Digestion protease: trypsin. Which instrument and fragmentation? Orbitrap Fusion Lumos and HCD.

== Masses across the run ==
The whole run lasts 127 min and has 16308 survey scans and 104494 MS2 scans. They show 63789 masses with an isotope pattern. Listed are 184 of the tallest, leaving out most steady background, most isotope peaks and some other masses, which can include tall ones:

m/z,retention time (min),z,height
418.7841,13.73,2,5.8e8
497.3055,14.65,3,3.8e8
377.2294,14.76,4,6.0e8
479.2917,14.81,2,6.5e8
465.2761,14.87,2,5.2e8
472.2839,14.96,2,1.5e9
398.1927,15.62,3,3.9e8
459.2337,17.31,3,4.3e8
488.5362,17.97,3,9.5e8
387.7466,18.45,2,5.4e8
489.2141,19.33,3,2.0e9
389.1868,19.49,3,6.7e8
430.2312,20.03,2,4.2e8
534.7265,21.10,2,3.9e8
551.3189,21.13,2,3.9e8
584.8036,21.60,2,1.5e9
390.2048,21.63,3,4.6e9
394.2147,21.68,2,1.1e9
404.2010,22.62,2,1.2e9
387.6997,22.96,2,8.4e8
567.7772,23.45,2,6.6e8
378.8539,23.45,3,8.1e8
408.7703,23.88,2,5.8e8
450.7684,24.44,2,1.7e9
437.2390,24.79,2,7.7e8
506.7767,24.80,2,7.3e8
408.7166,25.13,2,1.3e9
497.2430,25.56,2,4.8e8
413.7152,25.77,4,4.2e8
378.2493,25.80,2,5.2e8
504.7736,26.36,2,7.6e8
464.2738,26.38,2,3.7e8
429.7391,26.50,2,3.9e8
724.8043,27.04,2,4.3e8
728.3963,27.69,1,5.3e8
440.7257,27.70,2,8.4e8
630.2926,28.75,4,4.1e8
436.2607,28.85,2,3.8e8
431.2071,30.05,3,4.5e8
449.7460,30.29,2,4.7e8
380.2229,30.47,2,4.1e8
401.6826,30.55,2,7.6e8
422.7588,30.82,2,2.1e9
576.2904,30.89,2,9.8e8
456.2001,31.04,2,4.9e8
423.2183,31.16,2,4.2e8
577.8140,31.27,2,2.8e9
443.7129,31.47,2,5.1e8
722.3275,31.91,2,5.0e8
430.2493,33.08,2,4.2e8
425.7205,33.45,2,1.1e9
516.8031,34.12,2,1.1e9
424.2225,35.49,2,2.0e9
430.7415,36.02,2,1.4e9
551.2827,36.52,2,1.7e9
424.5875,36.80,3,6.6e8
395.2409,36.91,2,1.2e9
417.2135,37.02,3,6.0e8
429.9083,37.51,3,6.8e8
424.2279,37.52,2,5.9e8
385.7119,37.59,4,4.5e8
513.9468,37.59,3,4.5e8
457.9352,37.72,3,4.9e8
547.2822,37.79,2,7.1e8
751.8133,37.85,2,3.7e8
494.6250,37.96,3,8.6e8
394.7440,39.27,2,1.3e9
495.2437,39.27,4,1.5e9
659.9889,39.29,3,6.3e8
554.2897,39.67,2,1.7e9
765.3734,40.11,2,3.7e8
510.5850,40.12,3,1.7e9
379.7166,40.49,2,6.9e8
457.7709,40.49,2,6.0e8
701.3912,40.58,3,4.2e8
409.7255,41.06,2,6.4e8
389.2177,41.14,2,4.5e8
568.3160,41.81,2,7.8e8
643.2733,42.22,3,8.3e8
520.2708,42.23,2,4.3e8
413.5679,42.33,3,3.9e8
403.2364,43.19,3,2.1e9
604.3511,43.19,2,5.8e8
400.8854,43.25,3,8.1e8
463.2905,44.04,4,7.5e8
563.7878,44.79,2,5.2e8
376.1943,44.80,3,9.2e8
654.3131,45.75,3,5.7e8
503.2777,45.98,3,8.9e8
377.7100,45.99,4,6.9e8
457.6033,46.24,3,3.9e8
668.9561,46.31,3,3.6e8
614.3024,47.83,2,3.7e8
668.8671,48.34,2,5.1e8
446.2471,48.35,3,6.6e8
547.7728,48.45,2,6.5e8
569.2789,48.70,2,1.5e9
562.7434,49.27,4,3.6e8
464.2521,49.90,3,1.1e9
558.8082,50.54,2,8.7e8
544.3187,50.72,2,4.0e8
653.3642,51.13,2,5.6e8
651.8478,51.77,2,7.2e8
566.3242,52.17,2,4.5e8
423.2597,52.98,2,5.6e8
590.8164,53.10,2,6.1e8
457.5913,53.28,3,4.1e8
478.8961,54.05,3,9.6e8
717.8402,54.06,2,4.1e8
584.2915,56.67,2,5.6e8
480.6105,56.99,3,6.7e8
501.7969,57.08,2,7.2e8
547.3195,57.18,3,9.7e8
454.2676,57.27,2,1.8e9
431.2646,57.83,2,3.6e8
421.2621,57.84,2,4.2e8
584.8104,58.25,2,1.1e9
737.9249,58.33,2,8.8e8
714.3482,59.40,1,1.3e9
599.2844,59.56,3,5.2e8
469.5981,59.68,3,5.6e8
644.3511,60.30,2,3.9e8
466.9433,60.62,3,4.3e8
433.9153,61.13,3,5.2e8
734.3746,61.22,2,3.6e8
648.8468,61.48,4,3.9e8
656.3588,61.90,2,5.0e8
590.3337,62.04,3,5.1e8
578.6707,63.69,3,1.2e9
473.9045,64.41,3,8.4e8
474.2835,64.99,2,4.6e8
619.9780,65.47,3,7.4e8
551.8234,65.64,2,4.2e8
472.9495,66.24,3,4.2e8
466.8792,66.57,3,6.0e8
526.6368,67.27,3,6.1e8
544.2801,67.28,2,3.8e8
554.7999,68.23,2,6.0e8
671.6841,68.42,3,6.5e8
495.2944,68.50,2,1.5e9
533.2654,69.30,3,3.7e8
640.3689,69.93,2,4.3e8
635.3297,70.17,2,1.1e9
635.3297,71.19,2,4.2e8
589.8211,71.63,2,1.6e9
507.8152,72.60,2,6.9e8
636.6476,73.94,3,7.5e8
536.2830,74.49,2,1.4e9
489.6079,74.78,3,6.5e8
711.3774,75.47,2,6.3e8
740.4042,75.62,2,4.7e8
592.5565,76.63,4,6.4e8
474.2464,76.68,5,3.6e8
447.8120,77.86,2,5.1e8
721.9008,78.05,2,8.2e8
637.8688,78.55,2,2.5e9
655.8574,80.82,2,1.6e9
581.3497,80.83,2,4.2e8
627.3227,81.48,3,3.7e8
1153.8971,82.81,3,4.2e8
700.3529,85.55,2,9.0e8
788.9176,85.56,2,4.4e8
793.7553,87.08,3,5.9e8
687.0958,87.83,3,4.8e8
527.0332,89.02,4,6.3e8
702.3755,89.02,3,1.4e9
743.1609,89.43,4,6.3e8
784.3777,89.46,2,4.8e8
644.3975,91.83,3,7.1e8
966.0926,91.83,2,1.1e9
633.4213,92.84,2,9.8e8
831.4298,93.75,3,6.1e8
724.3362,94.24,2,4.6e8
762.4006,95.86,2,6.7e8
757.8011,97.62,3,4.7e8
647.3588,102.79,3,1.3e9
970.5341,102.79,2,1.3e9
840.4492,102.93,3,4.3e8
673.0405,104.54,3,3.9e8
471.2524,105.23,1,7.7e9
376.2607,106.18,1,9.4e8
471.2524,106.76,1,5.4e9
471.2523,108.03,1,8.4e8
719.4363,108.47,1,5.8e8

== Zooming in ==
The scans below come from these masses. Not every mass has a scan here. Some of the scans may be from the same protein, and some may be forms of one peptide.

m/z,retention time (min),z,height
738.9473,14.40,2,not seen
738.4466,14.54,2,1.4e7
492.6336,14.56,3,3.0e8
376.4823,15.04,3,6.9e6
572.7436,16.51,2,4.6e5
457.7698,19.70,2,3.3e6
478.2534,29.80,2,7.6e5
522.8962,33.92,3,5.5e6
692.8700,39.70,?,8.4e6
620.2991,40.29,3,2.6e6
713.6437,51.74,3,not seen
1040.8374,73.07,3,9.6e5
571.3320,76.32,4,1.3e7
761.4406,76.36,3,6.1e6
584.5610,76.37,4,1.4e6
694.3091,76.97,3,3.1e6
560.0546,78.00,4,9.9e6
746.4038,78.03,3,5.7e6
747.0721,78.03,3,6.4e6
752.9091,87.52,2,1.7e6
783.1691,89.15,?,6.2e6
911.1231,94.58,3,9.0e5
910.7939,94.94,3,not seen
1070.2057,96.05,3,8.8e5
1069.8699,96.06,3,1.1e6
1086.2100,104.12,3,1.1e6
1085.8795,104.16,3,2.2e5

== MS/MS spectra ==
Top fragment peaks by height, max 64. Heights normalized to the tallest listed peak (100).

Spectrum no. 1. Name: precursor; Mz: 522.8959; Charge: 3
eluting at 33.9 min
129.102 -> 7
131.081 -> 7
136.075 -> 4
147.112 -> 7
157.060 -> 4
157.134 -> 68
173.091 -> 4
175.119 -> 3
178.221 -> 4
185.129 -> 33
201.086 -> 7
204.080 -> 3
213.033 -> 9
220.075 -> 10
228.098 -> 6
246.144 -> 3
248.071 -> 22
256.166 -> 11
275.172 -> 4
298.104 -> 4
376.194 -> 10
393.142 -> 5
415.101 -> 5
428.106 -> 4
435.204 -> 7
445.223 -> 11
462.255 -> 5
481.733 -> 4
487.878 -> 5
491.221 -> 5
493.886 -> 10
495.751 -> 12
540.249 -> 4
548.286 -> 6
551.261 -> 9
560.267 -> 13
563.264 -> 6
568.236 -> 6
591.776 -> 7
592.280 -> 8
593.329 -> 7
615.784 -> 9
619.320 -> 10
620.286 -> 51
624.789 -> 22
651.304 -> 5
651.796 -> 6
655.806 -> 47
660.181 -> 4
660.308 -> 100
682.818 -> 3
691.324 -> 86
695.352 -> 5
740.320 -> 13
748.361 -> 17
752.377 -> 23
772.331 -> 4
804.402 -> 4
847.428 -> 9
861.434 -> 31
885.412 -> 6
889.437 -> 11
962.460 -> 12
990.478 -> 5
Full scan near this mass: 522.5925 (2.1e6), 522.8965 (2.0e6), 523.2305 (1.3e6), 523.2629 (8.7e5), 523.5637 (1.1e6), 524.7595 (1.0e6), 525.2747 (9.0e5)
Proposed peptides:
1. SC[+57.0215]AEETHGFIC[+57.0215]QK (0.99)
Assignments: y1-H2O = 129.102; y1 = 147.112; a2 = 220.075; b2 = 248.071; y2 = 275.172; y3 = 435.204; y7^2+ = 445.223; y12^3+ = 493.886; y8^2+ = 495.751; y4 = 548.286; y9-H2O^2+ = 551.261; y9^2+ = 560.267; y10-H2O^2+ = 615.784; y10^2+ = 624.789; y11-H2O^2+ = 651.304; y11-NH3^2+ = 651.796; y11^2+ = 660.308; y5 = 695.352; y12^2+ = 740.320; y6 = 752.377; y7 = 889.437; y8 = 990.478

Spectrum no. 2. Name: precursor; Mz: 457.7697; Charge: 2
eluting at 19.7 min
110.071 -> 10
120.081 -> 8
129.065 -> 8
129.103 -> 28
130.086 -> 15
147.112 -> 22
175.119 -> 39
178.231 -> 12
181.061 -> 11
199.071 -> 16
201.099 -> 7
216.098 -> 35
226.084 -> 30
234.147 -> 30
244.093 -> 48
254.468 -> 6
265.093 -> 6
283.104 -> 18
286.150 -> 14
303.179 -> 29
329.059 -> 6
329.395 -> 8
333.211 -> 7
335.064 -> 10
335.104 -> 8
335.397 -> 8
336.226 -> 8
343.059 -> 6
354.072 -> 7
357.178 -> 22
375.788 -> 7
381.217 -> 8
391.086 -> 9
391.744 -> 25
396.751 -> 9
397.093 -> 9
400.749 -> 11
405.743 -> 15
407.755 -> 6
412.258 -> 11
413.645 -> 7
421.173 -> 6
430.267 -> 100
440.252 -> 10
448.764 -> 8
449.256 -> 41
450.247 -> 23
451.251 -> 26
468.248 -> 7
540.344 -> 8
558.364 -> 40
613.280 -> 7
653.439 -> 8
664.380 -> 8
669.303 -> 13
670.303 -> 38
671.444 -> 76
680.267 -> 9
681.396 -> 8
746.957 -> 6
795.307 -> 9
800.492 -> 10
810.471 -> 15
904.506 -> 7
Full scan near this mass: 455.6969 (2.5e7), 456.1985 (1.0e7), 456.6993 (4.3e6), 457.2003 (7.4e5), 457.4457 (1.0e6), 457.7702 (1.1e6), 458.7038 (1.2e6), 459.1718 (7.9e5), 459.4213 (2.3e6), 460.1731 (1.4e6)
Proposed peptides:
1. NELKPVSK (0.99)
Assignments: y1-H2O = 129.103; y1-NH3 = 130.086; y1 = 147.112; a2 = 216.098; b2-H2O = 226.084; y2 = 234.147; b2 = 244.093; y3 = 333.211; y6^2+ = 336.226; b3 = 357.178; y7-H2O^2+ = 391.744; y7^2+ = 400.749; y4-H2O = 412.258; y4 = 430.267; p-H2O^2+ = 448.764; p-NH3^2+ = 449.256; b4-NH3 = 468.248; y5 = 558.364; y6-H2O = 653.439; y6 = 671.444; b6 = 681.396; y7 = 800.492

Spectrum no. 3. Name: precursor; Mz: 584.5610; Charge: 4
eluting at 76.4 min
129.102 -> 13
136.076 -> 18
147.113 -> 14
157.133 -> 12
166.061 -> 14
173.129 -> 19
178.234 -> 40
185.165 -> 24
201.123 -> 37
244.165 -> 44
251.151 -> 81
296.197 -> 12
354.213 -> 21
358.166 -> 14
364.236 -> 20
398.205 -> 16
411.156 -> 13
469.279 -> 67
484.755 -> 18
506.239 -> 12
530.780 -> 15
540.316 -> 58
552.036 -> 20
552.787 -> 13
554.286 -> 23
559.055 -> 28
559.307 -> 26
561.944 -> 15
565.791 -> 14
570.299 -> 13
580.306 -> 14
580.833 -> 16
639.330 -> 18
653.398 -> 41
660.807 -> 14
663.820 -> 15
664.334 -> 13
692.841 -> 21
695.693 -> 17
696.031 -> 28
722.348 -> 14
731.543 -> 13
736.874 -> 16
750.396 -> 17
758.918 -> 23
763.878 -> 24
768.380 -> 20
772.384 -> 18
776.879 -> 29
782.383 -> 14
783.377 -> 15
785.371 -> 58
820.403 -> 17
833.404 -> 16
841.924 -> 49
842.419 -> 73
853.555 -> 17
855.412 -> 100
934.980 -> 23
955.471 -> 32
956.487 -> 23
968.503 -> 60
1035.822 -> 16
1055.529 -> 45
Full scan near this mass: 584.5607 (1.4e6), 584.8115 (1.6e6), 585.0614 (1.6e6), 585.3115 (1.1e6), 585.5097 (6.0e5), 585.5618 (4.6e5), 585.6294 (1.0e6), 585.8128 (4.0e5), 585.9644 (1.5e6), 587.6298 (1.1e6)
Proposed peptides:
1. LHLEGNRLQVLGEGLLAPQPK with an iron(III) ion in place of three protons (+52.911 Da); the site is not settled (0.90)
Assignments: y1-H2O = 129.102; y1 = 147.113; y2 = 244.165; b2 = 251.151; y3-H2O = 354.213; b3 = 364.236; y4 = 469.279; y5 = 540.316; p-NH3^4+ = 580.306; b10^2+ = 580.833; y6 = 653.398; b6 = 664.334; y13-H2O^2+ = 692.841; y19^3+ = 695.693; y19^3+ isotope = 696.031; b14^2+ = 785.371; b15-NH3^2+ = 833.404; b15^2+ = 841.924; b15^2+ isotope = 842.419

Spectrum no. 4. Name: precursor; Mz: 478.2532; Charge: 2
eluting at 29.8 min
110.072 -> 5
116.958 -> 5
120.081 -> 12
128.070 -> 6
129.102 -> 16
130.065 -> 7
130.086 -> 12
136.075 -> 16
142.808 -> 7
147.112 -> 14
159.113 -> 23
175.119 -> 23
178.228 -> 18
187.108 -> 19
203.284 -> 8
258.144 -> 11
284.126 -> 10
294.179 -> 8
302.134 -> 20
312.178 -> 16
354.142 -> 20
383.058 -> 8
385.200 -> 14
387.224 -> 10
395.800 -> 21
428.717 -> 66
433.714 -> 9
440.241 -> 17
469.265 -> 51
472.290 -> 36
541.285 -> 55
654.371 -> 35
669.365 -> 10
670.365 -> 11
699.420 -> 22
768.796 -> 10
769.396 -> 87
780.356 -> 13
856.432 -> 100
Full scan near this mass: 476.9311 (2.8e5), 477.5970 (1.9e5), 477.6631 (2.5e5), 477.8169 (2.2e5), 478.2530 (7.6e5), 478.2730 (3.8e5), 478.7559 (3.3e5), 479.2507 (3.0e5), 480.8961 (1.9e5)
Proposed peptides:
1. VSDLTQHR (0.99)
Assignments: H immonium = 110.072; a2 = 159.113; y1 = 175.119; b2 = 187.108; b3-H2O = 284.126; b3 = 302.134; y2 = 312.178; y6^2+ = 385.200; y7^2+ = 428.717; y3 = 440.241; y4 = 541.285; y5 = 654.371; y6 = 769.396; y7 = 856.432

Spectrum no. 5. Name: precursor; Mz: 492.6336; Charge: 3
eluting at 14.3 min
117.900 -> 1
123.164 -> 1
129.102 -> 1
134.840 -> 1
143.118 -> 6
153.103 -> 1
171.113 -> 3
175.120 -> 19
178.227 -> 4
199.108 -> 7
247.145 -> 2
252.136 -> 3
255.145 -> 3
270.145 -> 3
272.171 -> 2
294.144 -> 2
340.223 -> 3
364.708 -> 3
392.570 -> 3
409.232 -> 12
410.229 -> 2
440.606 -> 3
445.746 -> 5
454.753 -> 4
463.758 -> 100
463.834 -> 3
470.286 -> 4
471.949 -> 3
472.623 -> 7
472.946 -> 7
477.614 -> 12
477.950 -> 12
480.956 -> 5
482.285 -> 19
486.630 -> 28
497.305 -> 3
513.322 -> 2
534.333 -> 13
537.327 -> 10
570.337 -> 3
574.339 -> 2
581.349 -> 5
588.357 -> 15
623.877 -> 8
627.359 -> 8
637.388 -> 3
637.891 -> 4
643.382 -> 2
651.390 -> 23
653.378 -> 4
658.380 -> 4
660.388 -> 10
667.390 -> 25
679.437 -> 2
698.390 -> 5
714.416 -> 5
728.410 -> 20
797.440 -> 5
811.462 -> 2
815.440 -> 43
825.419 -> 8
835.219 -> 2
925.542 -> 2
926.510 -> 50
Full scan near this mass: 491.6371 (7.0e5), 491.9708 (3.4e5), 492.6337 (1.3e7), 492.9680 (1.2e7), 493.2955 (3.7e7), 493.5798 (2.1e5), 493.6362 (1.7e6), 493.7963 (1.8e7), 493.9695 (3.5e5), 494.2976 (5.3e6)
Proposed peptides:
1. KTAPSIGGVKKPHR (0.90)
Assignments: y1 = 175.120; int. TAP-H2O = 252.136; int. TAP = 270.145; y11^3+ = 392.570; y3 = 409.232; b10^2+ = 470.286; p-H2O^3+ = 486.630; b11^2+ = 534.333; y4 = 537.327; y11^2+ = 588.357; y12^2+ = 623.877; b13^2+ = 651.390; b9 = 811.462

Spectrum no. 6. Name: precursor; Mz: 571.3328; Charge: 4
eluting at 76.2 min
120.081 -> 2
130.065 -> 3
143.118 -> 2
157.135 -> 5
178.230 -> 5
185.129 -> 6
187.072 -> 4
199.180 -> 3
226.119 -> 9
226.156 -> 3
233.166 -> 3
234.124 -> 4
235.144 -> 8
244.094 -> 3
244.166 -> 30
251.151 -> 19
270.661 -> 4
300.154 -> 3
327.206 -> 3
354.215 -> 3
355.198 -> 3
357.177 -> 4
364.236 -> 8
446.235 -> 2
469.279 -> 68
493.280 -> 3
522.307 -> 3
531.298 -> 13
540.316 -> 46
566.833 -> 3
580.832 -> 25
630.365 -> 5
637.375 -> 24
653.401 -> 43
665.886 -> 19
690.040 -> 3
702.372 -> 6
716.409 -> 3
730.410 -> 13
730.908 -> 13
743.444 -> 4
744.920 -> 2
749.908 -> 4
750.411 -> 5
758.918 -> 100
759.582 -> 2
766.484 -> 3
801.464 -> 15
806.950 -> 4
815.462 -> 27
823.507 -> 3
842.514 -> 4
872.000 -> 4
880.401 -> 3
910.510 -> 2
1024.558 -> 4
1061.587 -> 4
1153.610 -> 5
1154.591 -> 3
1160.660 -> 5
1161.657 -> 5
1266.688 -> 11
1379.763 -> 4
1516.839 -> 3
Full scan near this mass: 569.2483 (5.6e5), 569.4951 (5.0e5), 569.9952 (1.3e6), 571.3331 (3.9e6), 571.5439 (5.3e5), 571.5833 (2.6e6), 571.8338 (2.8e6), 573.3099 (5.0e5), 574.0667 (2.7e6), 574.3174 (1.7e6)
Relative to scan 3, this peptide measures about 52.91 Da lighter. Recurring here: that scan's b2, b3, b10^2+, y2, y4, y5 and y6. Moved by the same mass, divided by the ion's charge: scan 3's b14^2+ to 758.918, b15^2+ to 815.462.
Proposed peptides:
1. LHLEGNRLQVLGEGLLAPQPK (0.99)
Assignments: int. LA-CO = 157.135; int. LA = 185.129; int. EG = 187.072; int. PQ = 226.119; y2-H2O = 226.156; y4^2+ = 235.144; int. GEG = 244.094; y2 = 244.166; b2 = 251.151; y5^2+ = 270.661; int. LEG = 300.154; y6^2+ = 327.206; y3-H2O = 354.215; y3-NH3 = 355.198; int. LGEG = 357.177; b3 = 364.236; y4 = 469.279; b4 = 493.280; b9^2+ = 531.298; y5 = 540.316; p-H2O^4+ = 566.833; b10^2+ = 580.832; b11^2+ = 637.375; y6 = 653.401; b12^2+ = 665.886; b13^2+ = 730.410; b13^2+ isotope = 730.908; b14-H2O^2+ = 749.908; b14-NH3^2+ = 750.411; b14^2+ = 758.918; y7 = 766.484; b15-NH3^2+ = 806.950; b15^2+ = 815.462; y8 = 823.507; b16^2+ = 872.000; b9 = 1061.587; b10 = 1160.660; b10 isotope = 1161.657; b14 = 1516.839

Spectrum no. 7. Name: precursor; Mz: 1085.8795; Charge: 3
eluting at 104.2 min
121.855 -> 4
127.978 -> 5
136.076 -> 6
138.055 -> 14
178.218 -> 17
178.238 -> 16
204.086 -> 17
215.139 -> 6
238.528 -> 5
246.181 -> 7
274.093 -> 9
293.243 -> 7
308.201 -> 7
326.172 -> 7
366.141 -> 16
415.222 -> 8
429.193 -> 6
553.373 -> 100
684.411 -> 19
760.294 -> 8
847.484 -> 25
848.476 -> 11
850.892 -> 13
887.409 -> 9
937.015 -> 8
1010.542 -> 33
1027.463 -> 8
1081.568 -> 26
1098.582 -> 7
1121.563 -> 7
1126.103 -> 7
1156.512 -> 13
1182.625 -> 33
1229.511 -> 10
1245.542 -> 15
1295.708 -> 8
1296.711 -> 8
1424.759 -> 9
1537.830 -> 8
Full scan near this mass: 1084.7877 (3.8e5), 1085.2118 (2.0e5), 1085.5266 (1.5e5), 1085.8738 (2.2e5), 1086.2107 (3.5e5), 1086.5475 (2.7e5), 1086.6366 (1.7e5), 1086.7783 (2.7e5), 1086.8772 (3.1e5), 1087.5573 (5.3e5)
Proposed peptides:
1. ATIEVDEEGTEAMAGTLLEITAYYMPPIVK (0.90)
Assignments: Y immonium = 136.076; int. TI = 215.139; y2 = 246.181; b4 = 415.222; y5 = 553.373; y6 = 684.411; y7 = 847.484; b8 = 887.409; y8 = 1010.542; b10-H2O = 1027.463; y9 = 1081.568; b11-H2O = 1156.512; y10 = 1182.625; b12 = 1245.542; y11 = 1295.708; y11 isotope = 1296.711; y12 = 1424.759; y13 = 1537.830

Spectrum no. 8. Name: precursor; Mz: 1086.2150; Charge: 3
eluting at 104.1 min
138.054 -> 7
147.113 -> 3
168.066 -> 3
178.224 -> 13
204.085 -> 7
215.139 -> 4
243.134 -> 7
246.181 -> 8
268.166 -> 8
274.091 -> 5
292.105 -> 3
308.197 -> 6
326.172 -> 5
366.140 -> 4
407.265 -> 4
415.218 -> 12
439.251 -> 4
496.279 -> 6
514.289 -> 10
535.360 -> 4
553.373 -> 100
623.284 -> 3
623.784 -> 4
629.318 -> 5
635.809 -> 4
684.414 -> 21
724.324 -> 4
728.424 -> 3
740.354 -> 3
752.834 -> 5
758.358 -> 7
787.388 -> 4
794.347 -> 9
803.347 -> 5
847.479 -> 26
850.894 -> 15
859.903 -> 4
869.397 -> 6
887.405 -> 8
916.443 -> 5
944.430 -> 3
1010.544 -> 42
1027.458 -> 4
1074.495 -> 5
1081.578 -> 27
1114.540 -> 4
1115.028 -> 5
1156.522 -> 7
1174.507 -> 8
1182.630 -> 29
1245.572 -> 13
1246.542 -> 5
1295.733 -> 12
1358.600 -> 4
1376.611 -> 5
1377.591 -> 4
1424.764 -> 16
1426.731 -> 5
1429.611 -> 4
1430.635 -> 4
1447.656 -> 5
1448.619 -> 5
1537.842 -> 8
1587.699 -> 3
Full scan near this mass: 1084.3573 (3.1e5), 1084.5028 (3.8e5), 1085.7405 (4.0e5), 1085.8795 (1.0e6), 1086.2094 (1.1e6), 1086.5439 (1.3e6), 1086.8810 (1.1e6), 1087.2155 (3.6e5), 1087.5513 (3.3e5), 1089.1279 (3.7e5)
Proposed peptides:
1. ATIEVDEEGTEAMAGTLLEITAYYMPPIVK at M+1 (0.99)
Assignments: y1 = 147.113; int. TI = 215.139; int. IE = 243.134; y2 = 246.181; b3-H2O = 268.166; int. PPI = 308.197; int. PPIV = 407.265; b4 = 415.218; b5-H2O = 496.279; b5 = 514.289; y5 = 553.373; b6 = 629.318; y6 = 684.414; b7-H2O = 740.354; b7 = 758.358; y7 = 847.479; b8-H2O = 869.397; b8 = 887.405; b9 = 944.430; y8 = 1010.544; b10-H2O = 1027.458; y9 = 1081.578; b11 = 1174.507; y10 = 1182.630; b13-H2O = 1358.600; b13 = 1376.611; y12 = 1424.764; b14-H2O = 1429.611; y13 = 1537.842; b16-H2O = 1587.699

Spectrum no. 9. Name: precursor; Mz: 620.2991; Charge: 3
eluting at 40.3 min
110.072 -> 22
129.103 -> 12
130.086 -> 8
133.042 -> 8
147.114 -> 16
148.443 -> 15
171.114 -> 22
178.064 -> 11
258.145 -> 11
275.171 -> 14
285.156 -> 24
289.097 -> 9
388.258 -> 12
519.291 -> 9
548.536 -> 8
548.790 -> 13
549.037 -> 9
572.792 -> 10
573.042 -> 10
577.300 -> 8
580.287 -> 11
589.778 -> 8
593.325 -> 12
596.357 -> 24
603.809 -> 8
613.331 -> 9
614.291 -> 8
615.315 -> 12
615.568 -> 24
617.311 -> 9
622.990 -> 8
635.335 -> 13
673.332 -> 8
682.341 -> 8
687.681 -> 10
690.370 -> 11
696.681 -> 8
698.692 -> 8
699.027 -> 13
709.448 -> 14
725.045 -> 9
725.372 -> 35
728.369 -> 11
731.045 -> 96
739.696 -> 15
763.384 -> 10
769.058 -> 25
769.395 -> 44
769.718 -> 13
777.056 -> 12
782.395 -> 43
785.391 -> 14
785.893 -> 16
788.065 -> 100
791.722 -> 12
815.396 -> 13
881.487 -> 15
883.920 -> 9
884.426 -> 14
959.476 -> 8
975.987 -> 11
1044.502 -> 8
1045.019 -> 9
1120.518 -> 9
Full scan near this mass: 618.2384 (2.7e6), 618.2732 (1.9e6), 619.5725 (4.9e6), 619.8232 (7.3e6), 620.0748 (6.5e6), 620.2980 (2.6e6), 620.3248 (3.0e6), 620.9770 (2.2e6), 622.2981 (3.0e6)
Proposed peptides:
1. C[+57.0215]QNWSAETPHKPQFK at M+1 (0.85)
Assignments: H immonium = 110.072; y1-H2O = 129.103; y1-NH3 = 130.086; a1 = 133.042; y1 = 147.114; b2 = 289.097; y4 = 519.291; p-NH3^3+ = 614.291; y11^2+ = 635.335; y12^2+ = 728.369; y13^2+ = 785.391; y13^2+ isotope = 785.893; y7 = 881.487

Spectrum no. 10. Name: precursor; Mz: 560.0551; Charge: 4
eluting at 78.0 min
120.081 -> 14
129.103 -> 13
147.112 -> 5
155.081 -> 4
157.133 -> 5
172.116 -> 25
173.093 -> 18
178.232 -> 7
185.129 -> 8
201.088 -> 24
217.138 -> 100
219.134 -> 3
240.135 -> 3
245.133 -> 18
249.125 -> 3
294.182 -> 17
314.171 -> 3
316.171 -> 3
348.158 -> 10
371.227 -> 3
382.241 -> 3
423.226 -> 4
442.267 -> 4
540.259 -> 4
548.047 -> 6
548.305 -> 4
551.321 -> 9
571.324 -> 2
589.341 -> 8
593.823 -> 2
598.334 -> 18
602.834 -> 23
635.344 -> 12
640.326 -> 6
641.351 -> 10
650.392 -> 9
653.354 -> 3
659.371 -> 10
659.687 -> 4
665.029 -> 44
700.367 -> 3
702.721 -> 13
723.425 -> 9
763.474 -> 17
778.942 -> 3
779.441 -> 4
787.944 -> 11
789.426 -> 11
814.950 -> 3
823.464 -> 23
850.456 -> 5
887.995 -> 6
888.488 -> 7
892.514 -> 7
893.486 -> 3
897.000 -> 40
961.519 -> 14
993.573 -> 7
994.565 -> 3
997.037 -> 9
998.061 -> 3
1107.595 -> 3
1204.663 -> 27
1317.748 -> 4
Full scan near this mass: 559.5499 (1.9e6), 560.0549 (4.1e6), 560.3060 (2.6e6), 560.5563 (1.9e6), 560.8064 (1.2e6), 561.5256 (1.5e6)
Proposed peptides:
1. MIAEFAEKLPNTELVKEFK (0.99)
Assignments: F immonium = 120.081; y1-H2O = 129.103; y1 = 147.112; int. IA-CO = 157.133; int. AE-CO = 173.093; int. IA = 185.129; int. AE = 201.088; a2 = 217.138; b2 = 245.133; y2 = 294.182; int. IAE = 314.171; b3 = 316.171; int. AEF = 348.158; y6^2+ = 382.241; y3 = 423.226; int. AEKL = 442.267; y4 = 551.321; y10-H2O^2+ = 593.823; y15^3+ = 598.334; y10^2+ = 602.834; y16^3+ = 641.351; y5 = 650.392; y11^2+ = 659.371; y17^3+ = 665.029; y18^3+ = 702.721; y12^2+ = 723.425; y6 = 763.474; y13-H2O^2+ = 778.942; y13-H2O^2+ isotope = 779.441; y13^2+ = 787.944; y14-NH3^2+ = 814.950; y14^2+ = 823.464; y15-H2O^2+ = 887.995; y15-NH3^2+ = 888.488; y7 = 892.514; y15^2+ = 897.000; y16^2+ = 961.519; y8 = 993.573; y17^2+ = 997.037; y10 = 1204.663; y11 = 1317.748

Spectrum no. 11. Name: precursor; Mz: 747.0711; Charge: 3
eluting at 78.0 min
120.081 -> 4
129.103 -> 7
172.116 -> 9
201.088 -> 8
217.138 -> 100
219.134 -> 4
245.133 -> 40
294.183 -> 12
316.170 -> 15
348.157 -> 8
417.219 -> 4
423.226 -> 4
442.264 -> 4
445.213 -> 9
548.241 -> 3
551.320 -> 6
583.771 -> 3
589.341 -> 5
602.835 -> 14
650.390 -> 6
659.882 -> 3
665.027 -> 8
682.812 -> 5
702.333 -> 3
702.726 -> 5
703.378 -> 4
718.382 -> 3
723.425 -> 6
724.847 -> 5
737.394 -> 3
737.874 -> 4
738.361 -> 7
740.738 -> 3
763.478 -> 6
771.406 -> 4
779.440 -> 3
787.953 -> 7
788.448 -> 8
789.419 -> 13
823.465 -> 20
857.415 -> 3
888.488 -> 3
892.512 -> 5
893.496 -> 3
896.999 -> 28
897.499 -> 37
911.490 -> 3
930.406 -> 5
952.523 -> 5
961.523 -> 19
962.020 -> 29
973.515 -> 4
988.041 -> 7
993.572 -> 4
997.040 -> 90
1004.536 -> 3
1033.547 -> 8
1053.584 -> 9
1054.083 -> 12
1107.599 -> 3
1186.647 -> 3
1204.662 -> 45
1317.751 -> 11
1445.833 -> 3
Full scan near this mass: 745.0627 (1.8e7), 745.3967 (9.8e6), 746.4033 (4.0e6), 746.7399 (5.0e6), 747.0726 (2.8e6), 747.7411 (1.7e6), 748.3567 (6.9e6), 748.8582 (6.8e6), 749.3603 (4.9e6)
Proposed peptides:
1. MIAEFAEKLPNTELVKEFK at M+2 (0.99)
Assignments: F immonium = 120.081; y1-H2O = 129.103; int. AE = 201.088; a2 = 217.138; b2 = 245.133; y2 = 294.183; b3 = 316.170; int. AEF = 348.157; a4 = 417.219; y3 = 423.226; b4 = 445.213; y4 = 551.320; y10^2+ = 602.835; y5 = 650.390; y17^3+ = 665.027; y18^3+ = 702.726; y12^2+ = 723.425; b13^2+ = 737.874; y6 = 763.478; y13-NH3^2+ = 779.440; y13^2+ = 787.953; y13^2+ isotope = 788.448; y14^2+ = 823.465; y15-NH3^2+ = 888.488; y7 = 892.512; y15^2+ = 896.999; y15^2+ isotope = 897.499; y16-H2O^2+ = 952.523; y16^2+ = 961.523; y16^2+ isotope = 962.020; y17-H2O^2+ = 988.041; y8 = 993.572; y17^2+ = 997.040; b9 = 1033.547; y18^2+ = 1053.584; y18^2+ isotope = 1054.083; y9 = 1107.599; y10-H2O = 1186.647; y10 = 1204.662; y11 = 1317.751; y12 = 1445.833

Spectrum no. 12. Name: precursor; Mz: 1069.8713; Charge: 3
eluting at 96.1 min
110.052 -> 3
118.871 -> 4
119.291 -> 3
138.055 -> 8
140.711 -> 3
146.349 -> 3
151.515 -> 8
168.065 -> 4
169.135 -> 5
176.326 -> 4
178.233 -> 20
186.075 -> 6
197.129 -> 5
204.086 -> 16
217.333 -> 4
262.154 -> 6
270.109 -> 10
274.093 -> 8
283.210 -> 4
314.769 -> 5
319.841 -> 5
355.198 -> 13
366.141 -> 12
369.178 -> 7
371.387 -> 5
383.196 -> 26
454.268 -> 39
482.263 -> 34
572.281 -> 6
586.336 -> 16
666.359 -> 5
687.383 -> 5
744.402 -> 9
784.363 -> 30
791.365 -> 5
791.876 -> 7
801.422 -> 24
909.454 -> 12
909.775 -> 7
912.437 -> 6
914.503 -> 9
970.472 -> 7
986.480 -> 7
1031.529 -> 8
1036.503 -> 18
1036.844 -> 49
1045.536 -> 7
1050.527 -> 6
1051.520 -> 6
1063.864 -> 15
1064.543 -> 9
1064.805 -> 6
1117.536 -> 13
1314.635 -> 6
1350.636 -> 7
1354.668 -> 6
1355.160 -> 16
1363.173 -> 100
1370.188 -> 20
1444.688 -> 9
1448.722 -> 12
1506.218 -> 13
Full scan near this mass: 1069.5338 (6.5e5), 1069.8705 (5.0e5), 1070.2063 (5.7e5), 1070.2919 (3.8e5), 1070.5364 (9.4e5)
Proposed peptides:
1. VPDGLPSALEQLYLEHNNVFSVPDSYFR at M+1 (0.90)
Assignments: a2 = 169.135; b2 = 197.129; int. PDG = 270.109; int. GLPS = 355.198; b4 = 369.178; int. PDGL = 383.196; a5 = 454.268; b5 = 482.263; y4 = 572.281; b7 = 666.359; y6 = 784.363; y13^2+ = 791.365; y15^2+ = 912.437; y8 = 970.472; b19^2+ = 1045.536; y17^2+ = 1050.527; p-NH3^3+ = 1063.864; y9 = 1117.536; y22^2+ = 1314.635; y23-NH3^2+ = 1354.668; y23-NH3^2+ isotope = 1355.160; y23^2+ = 1363.173; y12 = 1444.688

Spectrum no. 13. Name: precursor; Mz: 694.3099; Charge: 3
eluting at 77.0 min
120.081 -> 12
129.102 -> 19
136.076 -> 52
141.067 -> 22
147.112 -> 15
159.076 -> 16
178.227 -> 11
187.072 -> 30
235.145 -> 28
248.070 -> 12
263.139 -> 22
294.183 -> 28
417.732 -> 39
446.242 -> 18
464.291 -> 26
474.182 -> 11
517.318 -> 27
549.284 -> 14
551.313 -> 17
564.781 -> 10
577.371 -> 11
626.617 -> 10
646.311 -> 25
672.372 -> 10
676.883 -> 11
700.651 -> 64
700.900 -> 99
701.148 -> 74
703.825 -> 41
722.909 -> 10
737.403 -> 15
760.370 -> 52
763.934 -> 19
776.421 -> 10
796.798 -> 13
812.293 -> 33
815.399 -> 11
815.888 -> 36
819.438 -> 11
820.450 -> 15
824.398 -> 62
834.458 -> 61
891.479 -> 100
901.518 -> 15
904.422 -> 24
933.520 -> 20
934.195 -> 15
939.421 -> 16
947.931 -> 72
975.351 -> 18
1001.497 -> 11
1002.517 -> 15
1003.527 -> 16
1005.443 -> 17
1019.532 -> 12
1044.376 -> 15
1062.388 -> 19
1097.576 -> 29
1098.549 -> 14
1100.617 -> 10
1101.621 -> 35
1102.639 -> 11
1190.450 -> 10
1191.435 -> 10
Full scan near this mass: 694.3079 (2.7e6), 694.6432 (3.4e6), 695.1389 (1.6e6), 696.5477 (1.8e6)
Proposed peptides:
1. ADSC[+57.0215]QLDYSQGPC[+57.0215]LGLFK, carrying a sodium ion in place of a proton (+21.982 Da) at an undetermined site (0.90)
Assignments: F immonium = 120.081; y1-H2O = 129.102; Y immonium = 136.076; y1 = 147.112; a2 = 159.076; b2 = 187.072; int. SC[+57.0215] = 248.070; y2 = 294.183; y7^2+ = 417.732; y8^2+ = 446.242; y4 = 464.291; y5 = 577.371; y12^2+ = 703.825; y6 = 737.403; y13^2+ = 760.370; b7 = 812.293; y14-H2O^2+ = 815.399; y14-NH3^2+ = 815.888; y14^2+ = 824.398; y7 = 834.458; y8 = 891.479; y15^2+ = 904.422; y16-NH3^2+ = 939.421; y16^2+ = 947.931; b8 = 975.351; y9-NH3 = 1002.517; y9-NH3 isotope = 1003.527; y17^2+ = 1005.443; y9 = 1019.532; b9-H2O = 1044.376; b9 = 1062.388; b10 = 1190.450

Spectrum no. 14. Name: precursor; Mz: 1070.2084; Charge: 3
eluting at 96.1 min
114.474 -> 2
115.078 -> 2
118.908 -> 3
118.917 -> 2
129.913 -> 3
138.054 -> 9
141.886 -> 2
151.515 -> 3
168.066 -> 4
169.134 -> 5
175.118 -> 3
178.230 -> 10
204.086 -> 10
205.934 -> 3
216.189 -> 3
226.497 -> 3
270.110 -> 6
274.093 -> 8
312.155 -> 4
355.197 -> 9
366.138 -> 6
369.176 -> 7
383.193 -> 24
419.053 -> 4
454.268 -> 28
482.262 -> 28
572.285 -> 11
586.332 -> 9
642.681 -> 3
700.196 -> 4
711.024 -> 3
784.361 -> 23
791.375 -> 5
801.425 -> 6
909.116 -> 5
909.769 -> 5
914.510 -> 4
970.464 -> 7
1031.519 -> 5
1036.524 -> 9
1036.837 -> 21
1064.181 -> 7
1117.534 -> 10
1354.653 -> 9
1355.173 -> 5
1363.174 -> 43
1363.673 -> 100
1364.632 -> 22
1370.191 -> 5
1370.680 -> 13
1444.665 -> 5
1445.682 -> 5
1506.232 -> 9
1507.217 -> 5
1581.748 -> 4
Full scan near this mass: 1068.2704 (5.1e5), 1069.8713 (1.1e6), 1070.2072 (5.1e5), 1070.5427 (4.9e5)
Proposed peptides:
1. VPDGLPSALEQLYLEHNNVFSVPDSYFR at M+2 (0.90)
Assignments: a2 = 169.134; y1 = 175.118; int. PDG = 270.110; b3 = 312.155; int. GLPS = 355.197; b4 = 369.176; int. PDGL = 383.193; a5 = 454.268; b5 = 482.262; y4 = 572.285; y6 = 784.361; y13^2+ = 791.375; y8 = 970.464; b19-H2O^2+ = 1036.524; y9 = 1117.534; y23-NH3^2+ = 1354.653; y23^2+ = 1363.174; y23^2+ isotope = 1363.673; y13 = 1581.748

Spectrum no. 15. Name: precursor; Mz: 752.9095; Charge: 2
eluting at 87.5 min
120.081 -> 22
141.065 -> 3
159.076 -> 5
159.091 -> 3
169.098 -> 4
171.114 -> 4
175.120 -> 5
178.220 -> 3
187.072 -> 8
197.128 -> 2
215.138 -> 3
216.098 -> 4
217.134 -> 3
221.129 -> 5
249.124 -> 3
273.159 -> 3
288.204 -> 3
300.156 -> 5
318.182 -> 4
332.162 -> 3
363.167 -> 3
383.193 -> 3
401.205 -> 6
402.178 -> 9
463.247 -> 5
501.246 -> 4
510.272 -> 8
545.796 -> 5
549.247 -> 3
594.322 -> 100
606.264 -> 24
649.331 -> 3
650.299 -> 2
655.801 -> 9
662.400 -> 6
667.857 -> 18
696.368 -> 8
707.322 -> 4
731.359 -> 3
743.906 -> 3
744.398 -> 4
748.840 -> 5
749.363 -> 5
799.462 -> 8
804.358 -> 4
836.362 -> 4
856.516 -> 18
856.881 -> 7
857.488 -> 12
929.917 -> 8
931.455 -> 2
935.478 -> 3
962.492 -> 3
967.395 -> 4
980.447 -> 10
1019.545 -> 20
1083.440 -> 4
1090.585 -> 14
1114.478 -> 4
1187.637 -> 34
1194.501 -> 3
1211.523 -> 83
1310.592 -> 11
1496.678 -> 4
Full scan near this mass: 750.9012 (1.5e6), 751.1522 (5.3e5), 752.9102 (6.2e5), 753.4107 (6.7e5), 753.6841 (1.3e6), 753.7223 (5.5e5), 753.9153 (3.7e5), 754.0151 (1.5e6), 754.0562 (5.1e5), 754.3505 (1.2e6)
Proposed peptides:
1. IGFPAYGHNFILR (0.99)
Assignments: F immonium = 120.081; int. PA = 169.098; b2 = 171.114; y1 = 175.120; y2 = 288.204; b3 = 318.182; int. PAY = 332.162; y8^2+ = 510.272; y9^2+ = 545.796; y10^2+ = 594.322; b6 = 649.331; y5 = 662.400; y11^2+ = 667.857; y12^2+ = 696.368; p-H2O^2+ = 743.906; p-NH3^2+ = 744.398; y6 = 799.462; y8 = 1019.545; y9 = 1090.585; y10 = 1187.637

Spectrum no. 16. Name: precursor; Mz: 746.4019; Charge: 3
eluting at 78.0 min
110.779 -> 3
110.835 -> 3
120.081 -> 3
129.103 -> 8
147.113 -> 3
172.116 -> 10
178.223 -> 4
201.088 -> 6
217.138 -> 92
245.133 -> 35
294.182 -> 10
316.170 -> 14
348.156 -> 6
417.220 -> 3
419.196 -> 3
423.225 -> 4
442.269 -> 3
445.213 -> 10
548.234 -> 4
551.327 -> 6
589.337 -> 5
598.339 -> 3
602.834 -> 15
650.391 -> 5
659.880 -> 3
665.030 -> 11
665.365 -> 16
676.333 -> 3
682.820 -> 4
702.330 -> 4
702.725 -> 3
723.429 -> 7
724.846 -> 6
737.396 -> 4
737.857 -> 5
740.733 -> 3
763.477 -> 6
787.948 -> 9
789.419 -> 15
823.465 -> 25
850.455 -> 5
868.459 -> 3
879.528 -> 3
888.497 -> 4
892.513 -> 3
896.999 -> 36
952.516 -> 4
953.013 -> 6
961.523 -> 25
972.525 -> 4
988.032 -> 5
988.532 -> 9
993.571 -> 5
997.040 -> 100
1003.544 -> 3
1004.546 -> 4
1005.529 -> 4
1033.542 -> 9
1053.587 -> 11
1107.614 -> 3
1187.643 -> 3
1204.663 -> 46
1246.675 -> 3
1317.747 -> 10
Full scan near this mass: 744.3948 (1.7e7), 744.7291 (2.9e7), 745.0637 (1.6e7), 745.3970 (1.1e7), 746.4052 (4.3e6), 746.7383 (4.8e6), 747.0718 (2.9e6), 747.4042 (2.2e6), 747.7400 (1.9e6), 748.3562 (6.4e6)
The same neutral mass as scan 10, at another charge and at about the same time. The peaks in common include scan 10's y12^2+, y13^2+, y14^2+, y15^2+, y16^2+, y17^2+, y17^3+ and y18^3+.
Proposed peptides:
1. MIAEFAEKLPNTELVKEFK (0.99)
Assignments: F immonium = 120.081; y1-H2O = 129.103; y1 = 147.113; int. AE = 201.088; a2 = 217.138; b2 = 245.133; y2 = 294.182; b3 = 316.170; int. AEF = 348.156; a4 = 417.220; int. AEFA = 419.196; y3 = 423.225; int. AEKL = 442.269; b4 = 445.213; y4 = 551.327; y10^2+ = 602.834; y5 = 650.391; y17^3+ = 665.030; y17^3+ isotope = 665.365; y18^3+ = 702.725; y12^2+ = 723.429; p-NH3^3+ = 740.733; y6 = 763.477; y13^2+ = 787.948; y14^2+ = 823.465; y15-NH3^2+ = 888.497; y7 = 892.513; y15^2+ = 896.999; y16-H2O^2+ = 952.516; y16-NH3^2+ = 953.013; y16^2+ = 961.523; b17^2+ = 972.525; y17-H2O^2+ = 988.032; y17-NH3^2+ = 988.532; y8 = 993.571; y17^2+ = 997.040; b9 = 1033.542; y18^2+ = 1053.587; y9 = 1107.614; y10-NH3 = 1187.643; y10 = 1204.663; y11 = 1317.747

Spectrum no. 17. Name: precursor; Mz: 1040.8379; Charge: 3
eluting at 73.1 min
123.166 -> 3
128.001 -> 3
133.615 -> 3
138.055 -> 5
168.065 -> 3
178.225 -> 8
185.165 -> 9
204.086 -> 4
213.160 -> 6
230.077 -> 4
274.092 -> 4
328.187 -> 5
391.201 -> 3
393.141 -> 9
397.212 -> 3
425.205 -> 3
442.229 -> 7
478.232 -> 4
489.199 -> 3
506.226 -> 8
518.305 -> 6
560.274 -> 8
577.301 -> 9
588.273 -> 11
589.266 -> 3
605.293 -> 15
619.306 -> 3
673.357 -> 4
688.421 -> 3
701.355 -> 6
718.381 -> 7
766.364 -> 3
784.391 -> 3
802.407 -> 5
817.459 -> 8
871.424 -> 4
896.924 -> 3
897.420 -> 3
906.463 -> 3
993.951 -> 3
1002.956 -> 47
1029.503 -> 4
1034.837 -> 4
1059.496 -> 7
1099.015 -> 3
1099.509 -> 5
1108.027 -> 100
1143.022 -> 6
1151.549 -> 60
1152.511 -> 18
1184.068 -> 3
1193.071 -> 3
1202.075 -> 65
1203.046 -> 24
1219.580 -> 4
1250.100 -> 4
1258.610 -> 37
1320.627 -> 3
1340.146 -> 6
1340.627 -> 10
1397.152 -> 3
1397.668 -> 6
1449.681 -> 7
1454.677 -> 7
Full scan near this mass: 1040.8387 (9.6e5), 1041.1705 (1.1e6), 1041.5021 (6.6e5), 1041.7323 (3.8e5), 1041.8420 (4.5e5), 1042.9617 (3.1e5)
Proposed peptides:
1. VLDNYLTSPLPDEVDETSAEDEGISQRK (0.99)
Assignments: a2 = 185.165; b2 = 213.160; int. DN = 230.077; b3 = 328.187; int. NYL = 391.201; int. DNY = 393.141; b4-NH3 = 425.205; b4 = 442.229; int. LDNY = 506.226; y4 = 518.305; a5 = 577.301; b5-NH3 = 588.273; b5 = 605.293; y6 = 688.421; b6-NH3 = 701.355; b6 = 718.381; b7-NH3 = 802.407; y7 = 817.459; y16^2+ = 896.924; y16^2+ isotope = 897.420; b8 = 906.463; y18-H2O^2+ = 993.951; y18^2+ = 1002.956; p-H2O^3+ = 1034.837; y19^2+ = 1059.496; y20-H2O^2+ = 1099.015; y20-NH3^2+ = 1099.509; y20^2+ = 1108.027; y21-NH3^2+ = 1143.022; y21^2+ = 1151.549; y22-H2O^2+ = 1193.071; y22^2+ = 1202.075; y11 = 1219.580; y23-NH3^2+ = 1250.100; y23^2+ = 1258.610; y12 = 1320.627; y24^2+ = 1340.146; y25^2+ = 1397.152; y13 = 1449.681; y26^2+ = 1454.677

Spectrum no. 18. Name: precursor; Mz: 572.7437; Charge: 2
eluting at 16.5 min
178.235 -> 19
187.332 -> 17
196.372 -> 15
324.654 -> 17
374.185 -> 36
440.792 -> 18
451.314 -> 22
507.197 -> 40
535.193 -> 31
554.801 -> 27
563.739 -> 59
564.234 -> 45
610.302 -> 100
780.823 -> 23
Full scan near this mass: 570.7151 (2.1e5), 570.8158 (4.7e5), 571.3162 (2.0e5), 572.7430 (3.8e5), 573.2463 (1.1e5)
Proposed peptides:
1. [-17.0265]-QGNDHGSQYR (0.35)
Assignments: y6^2+ = 374.185; a5 = 507.197; b5 = 535.193; p-H2O^2+ = 563.739; p-NH3^2+ = 564.234; y5 = 610.302

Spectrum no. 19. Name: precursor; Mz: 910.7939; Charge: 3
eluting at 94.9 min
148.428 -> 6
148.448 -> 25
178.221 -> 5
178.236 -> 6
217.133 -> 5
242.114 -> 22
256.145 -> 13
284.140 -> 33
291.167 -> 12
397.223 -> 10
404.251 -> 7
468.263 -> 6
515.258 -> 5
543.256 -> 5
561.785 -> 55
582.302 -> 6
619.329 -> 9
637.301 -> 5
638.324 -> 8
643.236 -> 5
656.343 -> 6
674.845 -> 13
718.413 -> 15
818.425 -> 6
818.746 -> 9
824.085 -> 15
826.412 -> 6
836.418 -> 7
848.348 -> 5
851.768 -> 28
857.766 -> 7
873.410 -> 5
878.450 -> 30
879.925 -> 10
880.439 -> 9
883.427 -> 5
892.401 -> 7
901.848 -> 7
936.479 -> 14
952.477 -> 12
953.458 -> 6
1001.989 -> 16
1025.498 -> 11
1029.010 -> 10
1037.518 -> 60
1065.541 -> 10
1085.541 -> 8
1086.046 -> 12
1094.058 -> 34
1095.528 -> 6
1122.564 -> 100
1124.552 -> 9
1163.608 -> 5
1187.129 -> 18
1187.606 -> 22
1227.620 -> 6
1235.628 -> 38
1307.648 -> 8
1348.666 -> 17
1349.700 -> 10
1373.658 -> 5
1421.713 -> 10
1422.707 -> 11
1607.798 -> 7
Proposed peptides:
1. GTTPWIAMLSHLNGQPFC[+57.0215]GGSLLGSK at M+1 (0.99)
Assignments: b3-H2O = 242.114; int. PW-CO = 256.145; int. PW = 284.140; y3 = 291.167; int. PWI = 397.223; y4 = 404.251; int. PWIA = 468.263; b5 = 543.256; y11^2+ = 561.785; b6-H2O = 638.324; b6 = 656.343; y8 = 718.413; y23^3+ = 824.085; y16^2+ = 836.418; y24^3+ = 857.766; y9 = 878.450; y17^2+ = 879.925; y18^2+ = 936.479; y19^2+ = 1001.989; y10 = 1025.498; y20-NH3^2+ = 1029.010; y20^2+ = 1037.518; y21-NH3^2+ = 1085.541; y21-NH3^2+ isotope = 1086.046; y21^2+ = 1094.058; y11 = 1122.564; y23^2+ = 1235.628; y13 = 1307.648; b13 = 1422.707; b15 = 1607.798

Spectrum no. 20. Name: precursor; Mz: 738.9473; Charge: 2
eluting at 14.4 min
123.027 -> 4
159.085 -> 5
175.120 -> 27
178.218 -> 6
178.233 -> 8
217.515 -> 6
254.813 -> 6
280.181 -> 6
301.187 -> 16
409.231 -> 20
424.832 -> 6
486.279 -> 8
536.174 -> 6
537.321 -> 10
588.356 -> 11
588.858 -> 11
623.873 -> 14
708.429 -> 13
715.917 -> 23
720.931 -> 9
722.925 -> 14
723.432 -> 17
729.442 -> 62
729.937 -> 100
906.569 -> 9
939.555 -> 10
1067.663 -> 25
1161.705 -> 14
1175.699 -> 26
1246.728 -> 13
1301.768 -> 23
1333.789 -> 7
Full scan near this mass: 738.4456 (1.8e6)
Proposed peptides:
1. KTAPSIGGVKKPHR at M+1 (0.70)
Assignments: y1 = 175.120; b3 = 301.187; y3 = 409.231; y4 = 537.321; y11^2+ = 588.356; y11^2+ isotope = 588.858; y12^2+ = 623.873; p-H2O^2+ = 729.442; p-NH3^2+ = 729.937; b10 = 939.555; b11 = 1067.663; y11 = 1175.699; y12 = 1246.728; b13 = 1301.768

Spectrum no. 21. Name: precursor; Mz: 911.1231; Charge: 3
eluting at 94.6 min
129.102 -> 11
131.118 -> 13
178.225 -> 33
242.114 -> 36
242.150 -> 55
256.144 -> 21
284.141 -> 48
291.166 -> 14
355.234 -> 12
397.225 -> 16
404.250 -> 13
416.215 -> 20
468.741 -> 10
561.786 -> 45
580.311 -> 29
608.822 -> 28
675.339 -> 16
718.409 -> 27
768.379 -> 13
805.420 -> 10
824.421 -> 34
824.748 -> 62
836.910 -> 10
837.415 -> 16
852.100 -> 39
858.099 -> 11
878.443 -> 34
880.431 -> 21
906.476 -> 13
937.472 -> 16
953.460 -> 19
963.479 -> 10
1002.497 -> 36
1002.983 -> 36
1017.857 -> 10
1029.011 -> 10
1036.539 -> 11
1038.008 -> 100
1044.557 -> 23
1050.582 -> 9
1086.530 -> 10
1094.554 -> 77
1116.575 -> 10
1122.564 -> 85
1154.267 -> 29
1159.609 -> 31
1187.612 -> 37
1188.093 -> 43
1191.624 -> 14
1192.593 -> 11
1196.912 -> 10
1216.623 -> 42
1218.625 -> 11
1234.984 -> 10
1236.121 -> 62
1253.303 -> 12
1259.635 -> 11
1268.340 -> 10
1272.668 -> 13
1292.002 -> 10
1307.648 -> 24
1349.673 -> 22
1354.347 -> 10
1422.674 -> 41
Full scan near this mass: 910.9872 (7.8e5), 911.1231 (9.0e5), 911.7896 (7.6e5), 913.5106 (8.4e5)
Proposed peptides:
1. GTTPWIAMLSHLN[+0.9840]GQPFC[+57.0215]GGSLLGSK at M+1 (0.90)
Assignments: y1-H2O = 129.102; b3-H2O = 242.114; y3 = 291.166; int. PWI = 397.225; y4 = 404.250; y11^2+ = 561.786; y8 = 718.409; y15^2+ = 768.379; y16^2+ = 836.910; y16^2+ isotope = 837.415; y24^3+ = 858.099; y9 = 878.443; y17^2+ = 880.431; y19^2+ = 1002.497; y20-H2O^2+ = 1029.011; y20^2+ = 1038.008; y21^2+ = 1094.554; y11 = 1122.564; y23^2+ = 1236.121; y13 = 1307.648; y14 = 1422.674

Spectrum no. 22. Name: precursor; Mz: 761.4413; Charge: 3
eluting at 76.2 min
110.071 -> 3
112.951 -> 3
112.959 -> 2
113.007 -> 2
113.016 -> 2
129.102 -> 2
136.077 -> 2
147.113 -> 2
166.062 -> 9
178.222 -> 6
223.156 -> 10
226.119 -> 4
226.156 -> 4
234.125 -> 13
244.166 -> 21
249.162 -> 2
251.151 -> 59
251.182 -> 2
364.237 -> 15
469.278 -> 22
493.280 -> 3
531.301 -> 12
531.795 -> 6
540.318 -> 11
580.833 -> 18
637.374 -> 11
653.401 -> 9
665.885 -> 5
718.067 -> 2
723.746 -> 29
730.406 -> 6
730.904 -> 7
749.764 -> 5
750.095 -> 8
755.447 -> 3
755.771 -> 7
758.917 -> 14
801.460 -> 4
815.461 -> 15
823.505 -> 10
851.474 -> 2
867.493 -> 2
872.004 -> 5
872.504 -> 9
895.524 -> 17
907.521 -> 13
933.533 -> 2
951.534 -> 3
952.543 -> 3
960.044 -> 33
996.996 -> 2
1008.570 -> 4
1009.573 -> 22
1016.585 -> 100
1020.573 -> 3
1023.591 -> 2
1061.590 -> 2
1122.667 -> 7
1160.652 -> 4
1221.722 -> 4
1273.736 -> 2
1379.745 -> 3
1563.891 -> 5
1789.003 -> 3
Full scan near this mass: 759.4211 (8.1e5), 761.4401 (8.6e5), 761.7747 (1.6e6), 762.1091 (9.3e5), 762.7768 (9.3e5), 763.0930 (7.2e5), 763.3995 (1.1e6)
The same neutral mass as scan 6, in a different charge state and at about the same time. Recurring here: scan 6's b14^2+, b15^2+, b16^2+, y2, y4, y5, y6 and y8.
Proposed peptides:
1. LHLEGNRLQVLGEGLLAPQPK (0.99)
Assignments: H immonium = 110.071; y1-H2O = 129.102; y1 = 147.113; a2 = 223.156; int. PQ = 226.119; y2-H2O = 226.156; y2 = 244.166; b2 = 251.151; b3 = 364.237; y4 = 469.278; b4 = 493.280; b9^2+ = 531.301; y5 = 540.318; b10^2+ = 580.833; b11^2+ = 637.374; y6 = 653.401; b12^2+ = 665.885; y20^3+ = 723.746; b13^2+ = 730.406; b13^2+ isotope = 730.904; p-NH3^3+ = 755.771; b14^2+ = 758.917; b15^2+ = 815.461; y8 = 823.505; b16^2+ = 872.004; b16^2+ isotope = 872.504; y17^2+ = 895.524; b17^2+ = 907.521; b8 = 933.533; y18-NH3^2+ = 951.534; y9 = 952.543; y18^2+ = 960.044; y10 = 1009.573; y19^2+ = 1016.585; b9 = 1061.590; y11 = 1122.667; b10 = 1160.652; y12 = 1221.722; b11 = 1273.736

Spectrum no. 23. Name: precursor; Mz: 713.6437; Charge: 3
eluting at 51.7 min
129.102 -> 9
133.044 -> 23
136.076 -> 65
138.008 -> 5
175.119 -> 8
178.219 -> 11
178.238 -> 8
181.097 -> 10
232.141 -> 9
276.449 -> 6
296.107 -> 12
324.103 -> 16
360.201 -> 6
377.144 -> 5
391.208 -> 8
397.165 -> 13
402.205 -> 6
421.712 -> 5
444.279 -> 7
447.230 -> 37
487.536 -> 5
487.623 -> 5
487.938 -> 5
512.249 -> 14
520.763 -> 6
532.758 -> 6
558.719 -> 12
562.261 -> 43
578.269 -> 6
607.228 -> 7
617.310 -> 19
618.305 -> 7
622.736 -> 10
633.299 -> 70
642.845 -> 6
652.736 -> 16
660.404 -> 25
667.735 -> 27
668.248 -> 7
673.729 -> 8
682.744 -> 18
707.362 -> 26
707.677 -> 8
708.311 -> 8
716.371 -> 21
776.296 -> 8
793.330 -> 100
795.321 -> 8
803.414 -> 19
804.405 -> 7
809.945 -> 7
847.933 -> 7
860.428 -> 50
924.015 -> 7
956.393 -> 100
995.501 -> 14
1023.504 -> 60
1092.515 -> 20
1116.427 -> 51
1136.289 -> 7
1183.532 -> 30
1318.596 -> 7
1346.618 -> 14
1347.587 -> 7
Proposed peptides:
1. SRFPEVSGYC[+57.0215]YC[+57.0215]ADSQGR (0.99)
Assignments: C(cam) immonium = 133.044; Y immonium = 136.076; y1 = 175.119; y2 = 232.141; int. YC[+57.0215]-CO = 296.107; int. YC[+57.0215] = 324.103; y3 = 360.201; b3 = 391.208; y7^2+ = 397.165; b7^2+ = 402.205; b8-H2O^2+ = 421.712; y4 = 447.230; b9^2+ = 512.249; y9^2+ = 558.719; y5 = 562.261; b5 = 617.310; y6 = 633.299; b6 = 716.371; y7-NH3 = 776.296; y7 = 793.330; b7 = 803.414; b8 = 860.428; y8 = 956.393; a9 = 995.501; b9 = 1023.504; y9 = 1116.427; b10 = 1183.532

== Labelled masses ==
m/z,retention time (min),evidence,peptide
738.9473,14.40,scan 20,KTAPSIGGVKKPHR at M+1 (uncertain)
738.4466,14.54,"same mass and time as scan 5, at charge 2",KTAPSIGGVKKPHR
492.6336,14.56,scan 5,KTAPSIGGVKKPHR
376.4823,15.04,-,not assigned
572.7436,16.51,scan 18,[-17.0265]-QGNDHGSQYR (only a guess)
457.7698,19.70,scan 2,NELKPVSK
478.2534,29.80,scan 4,VSDLTQHR
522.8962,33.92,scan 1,SC[+57.0215]AEETHGFIC[+57.0215]QK
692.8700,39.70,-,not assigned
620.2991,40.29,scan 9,C[+57.0215]QNWSAETPHKPQFK at M+1
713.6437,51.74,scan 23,SRFPEVSGYC[+57.0215]YC[+57.0215]ADSQGR
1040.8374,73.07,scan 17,VLDNYLTSPLPDEVDETSAEDEGISQRK
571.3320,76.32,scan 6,LHLEGNRLQVLGEGLLAPQPK
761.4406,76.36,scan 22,LHLEGNRLQVLGEGLLAPQPK
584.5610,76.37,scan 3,LHLEGNRLQVLGEGLLAPQPK with an iron(III) ion in place of three protons (+52.911 Da); the site is not settled
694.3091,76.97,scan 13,ADSC[+57.0215]QLDYSQGPC[+57.0215]LGLFK with a sodium ion in place of a proton (+21.982 Da); the site is not settled
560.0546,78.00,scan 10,MIAEFAEKLPNTELVKEFK
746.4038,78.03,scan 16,MIAEFAEKLPNTELVKEFK
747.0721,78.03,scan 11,MIAEFAEKLPNTELVKEFK at M+2
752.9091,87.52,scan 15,IGFPAYGHNFILR
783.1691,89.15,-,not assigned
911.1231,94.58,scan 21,GTTPWIAMLSHLN[+0.9840]GQPFC[+57.0215]GGSLLGSK at M+1
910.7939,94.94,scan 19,GTTPWIAMLSHLNGQPFC[+57.0215]GGSLLGSK at M+1
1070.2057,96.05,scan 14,VPDGLPSALEQLYLEHNNVFSVPDSYFR at M+2
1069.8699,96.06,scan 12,VPDGLPSALEQLYLEHNNVFSVPDSYFR at M+1
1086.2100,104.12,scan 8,ATIEVDEEGTEAMAGTLLEITAYYMPPIVK at M+1
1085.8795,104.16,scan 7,ATIEVDEEGTEAMAGTLLEITAYYMPPIVK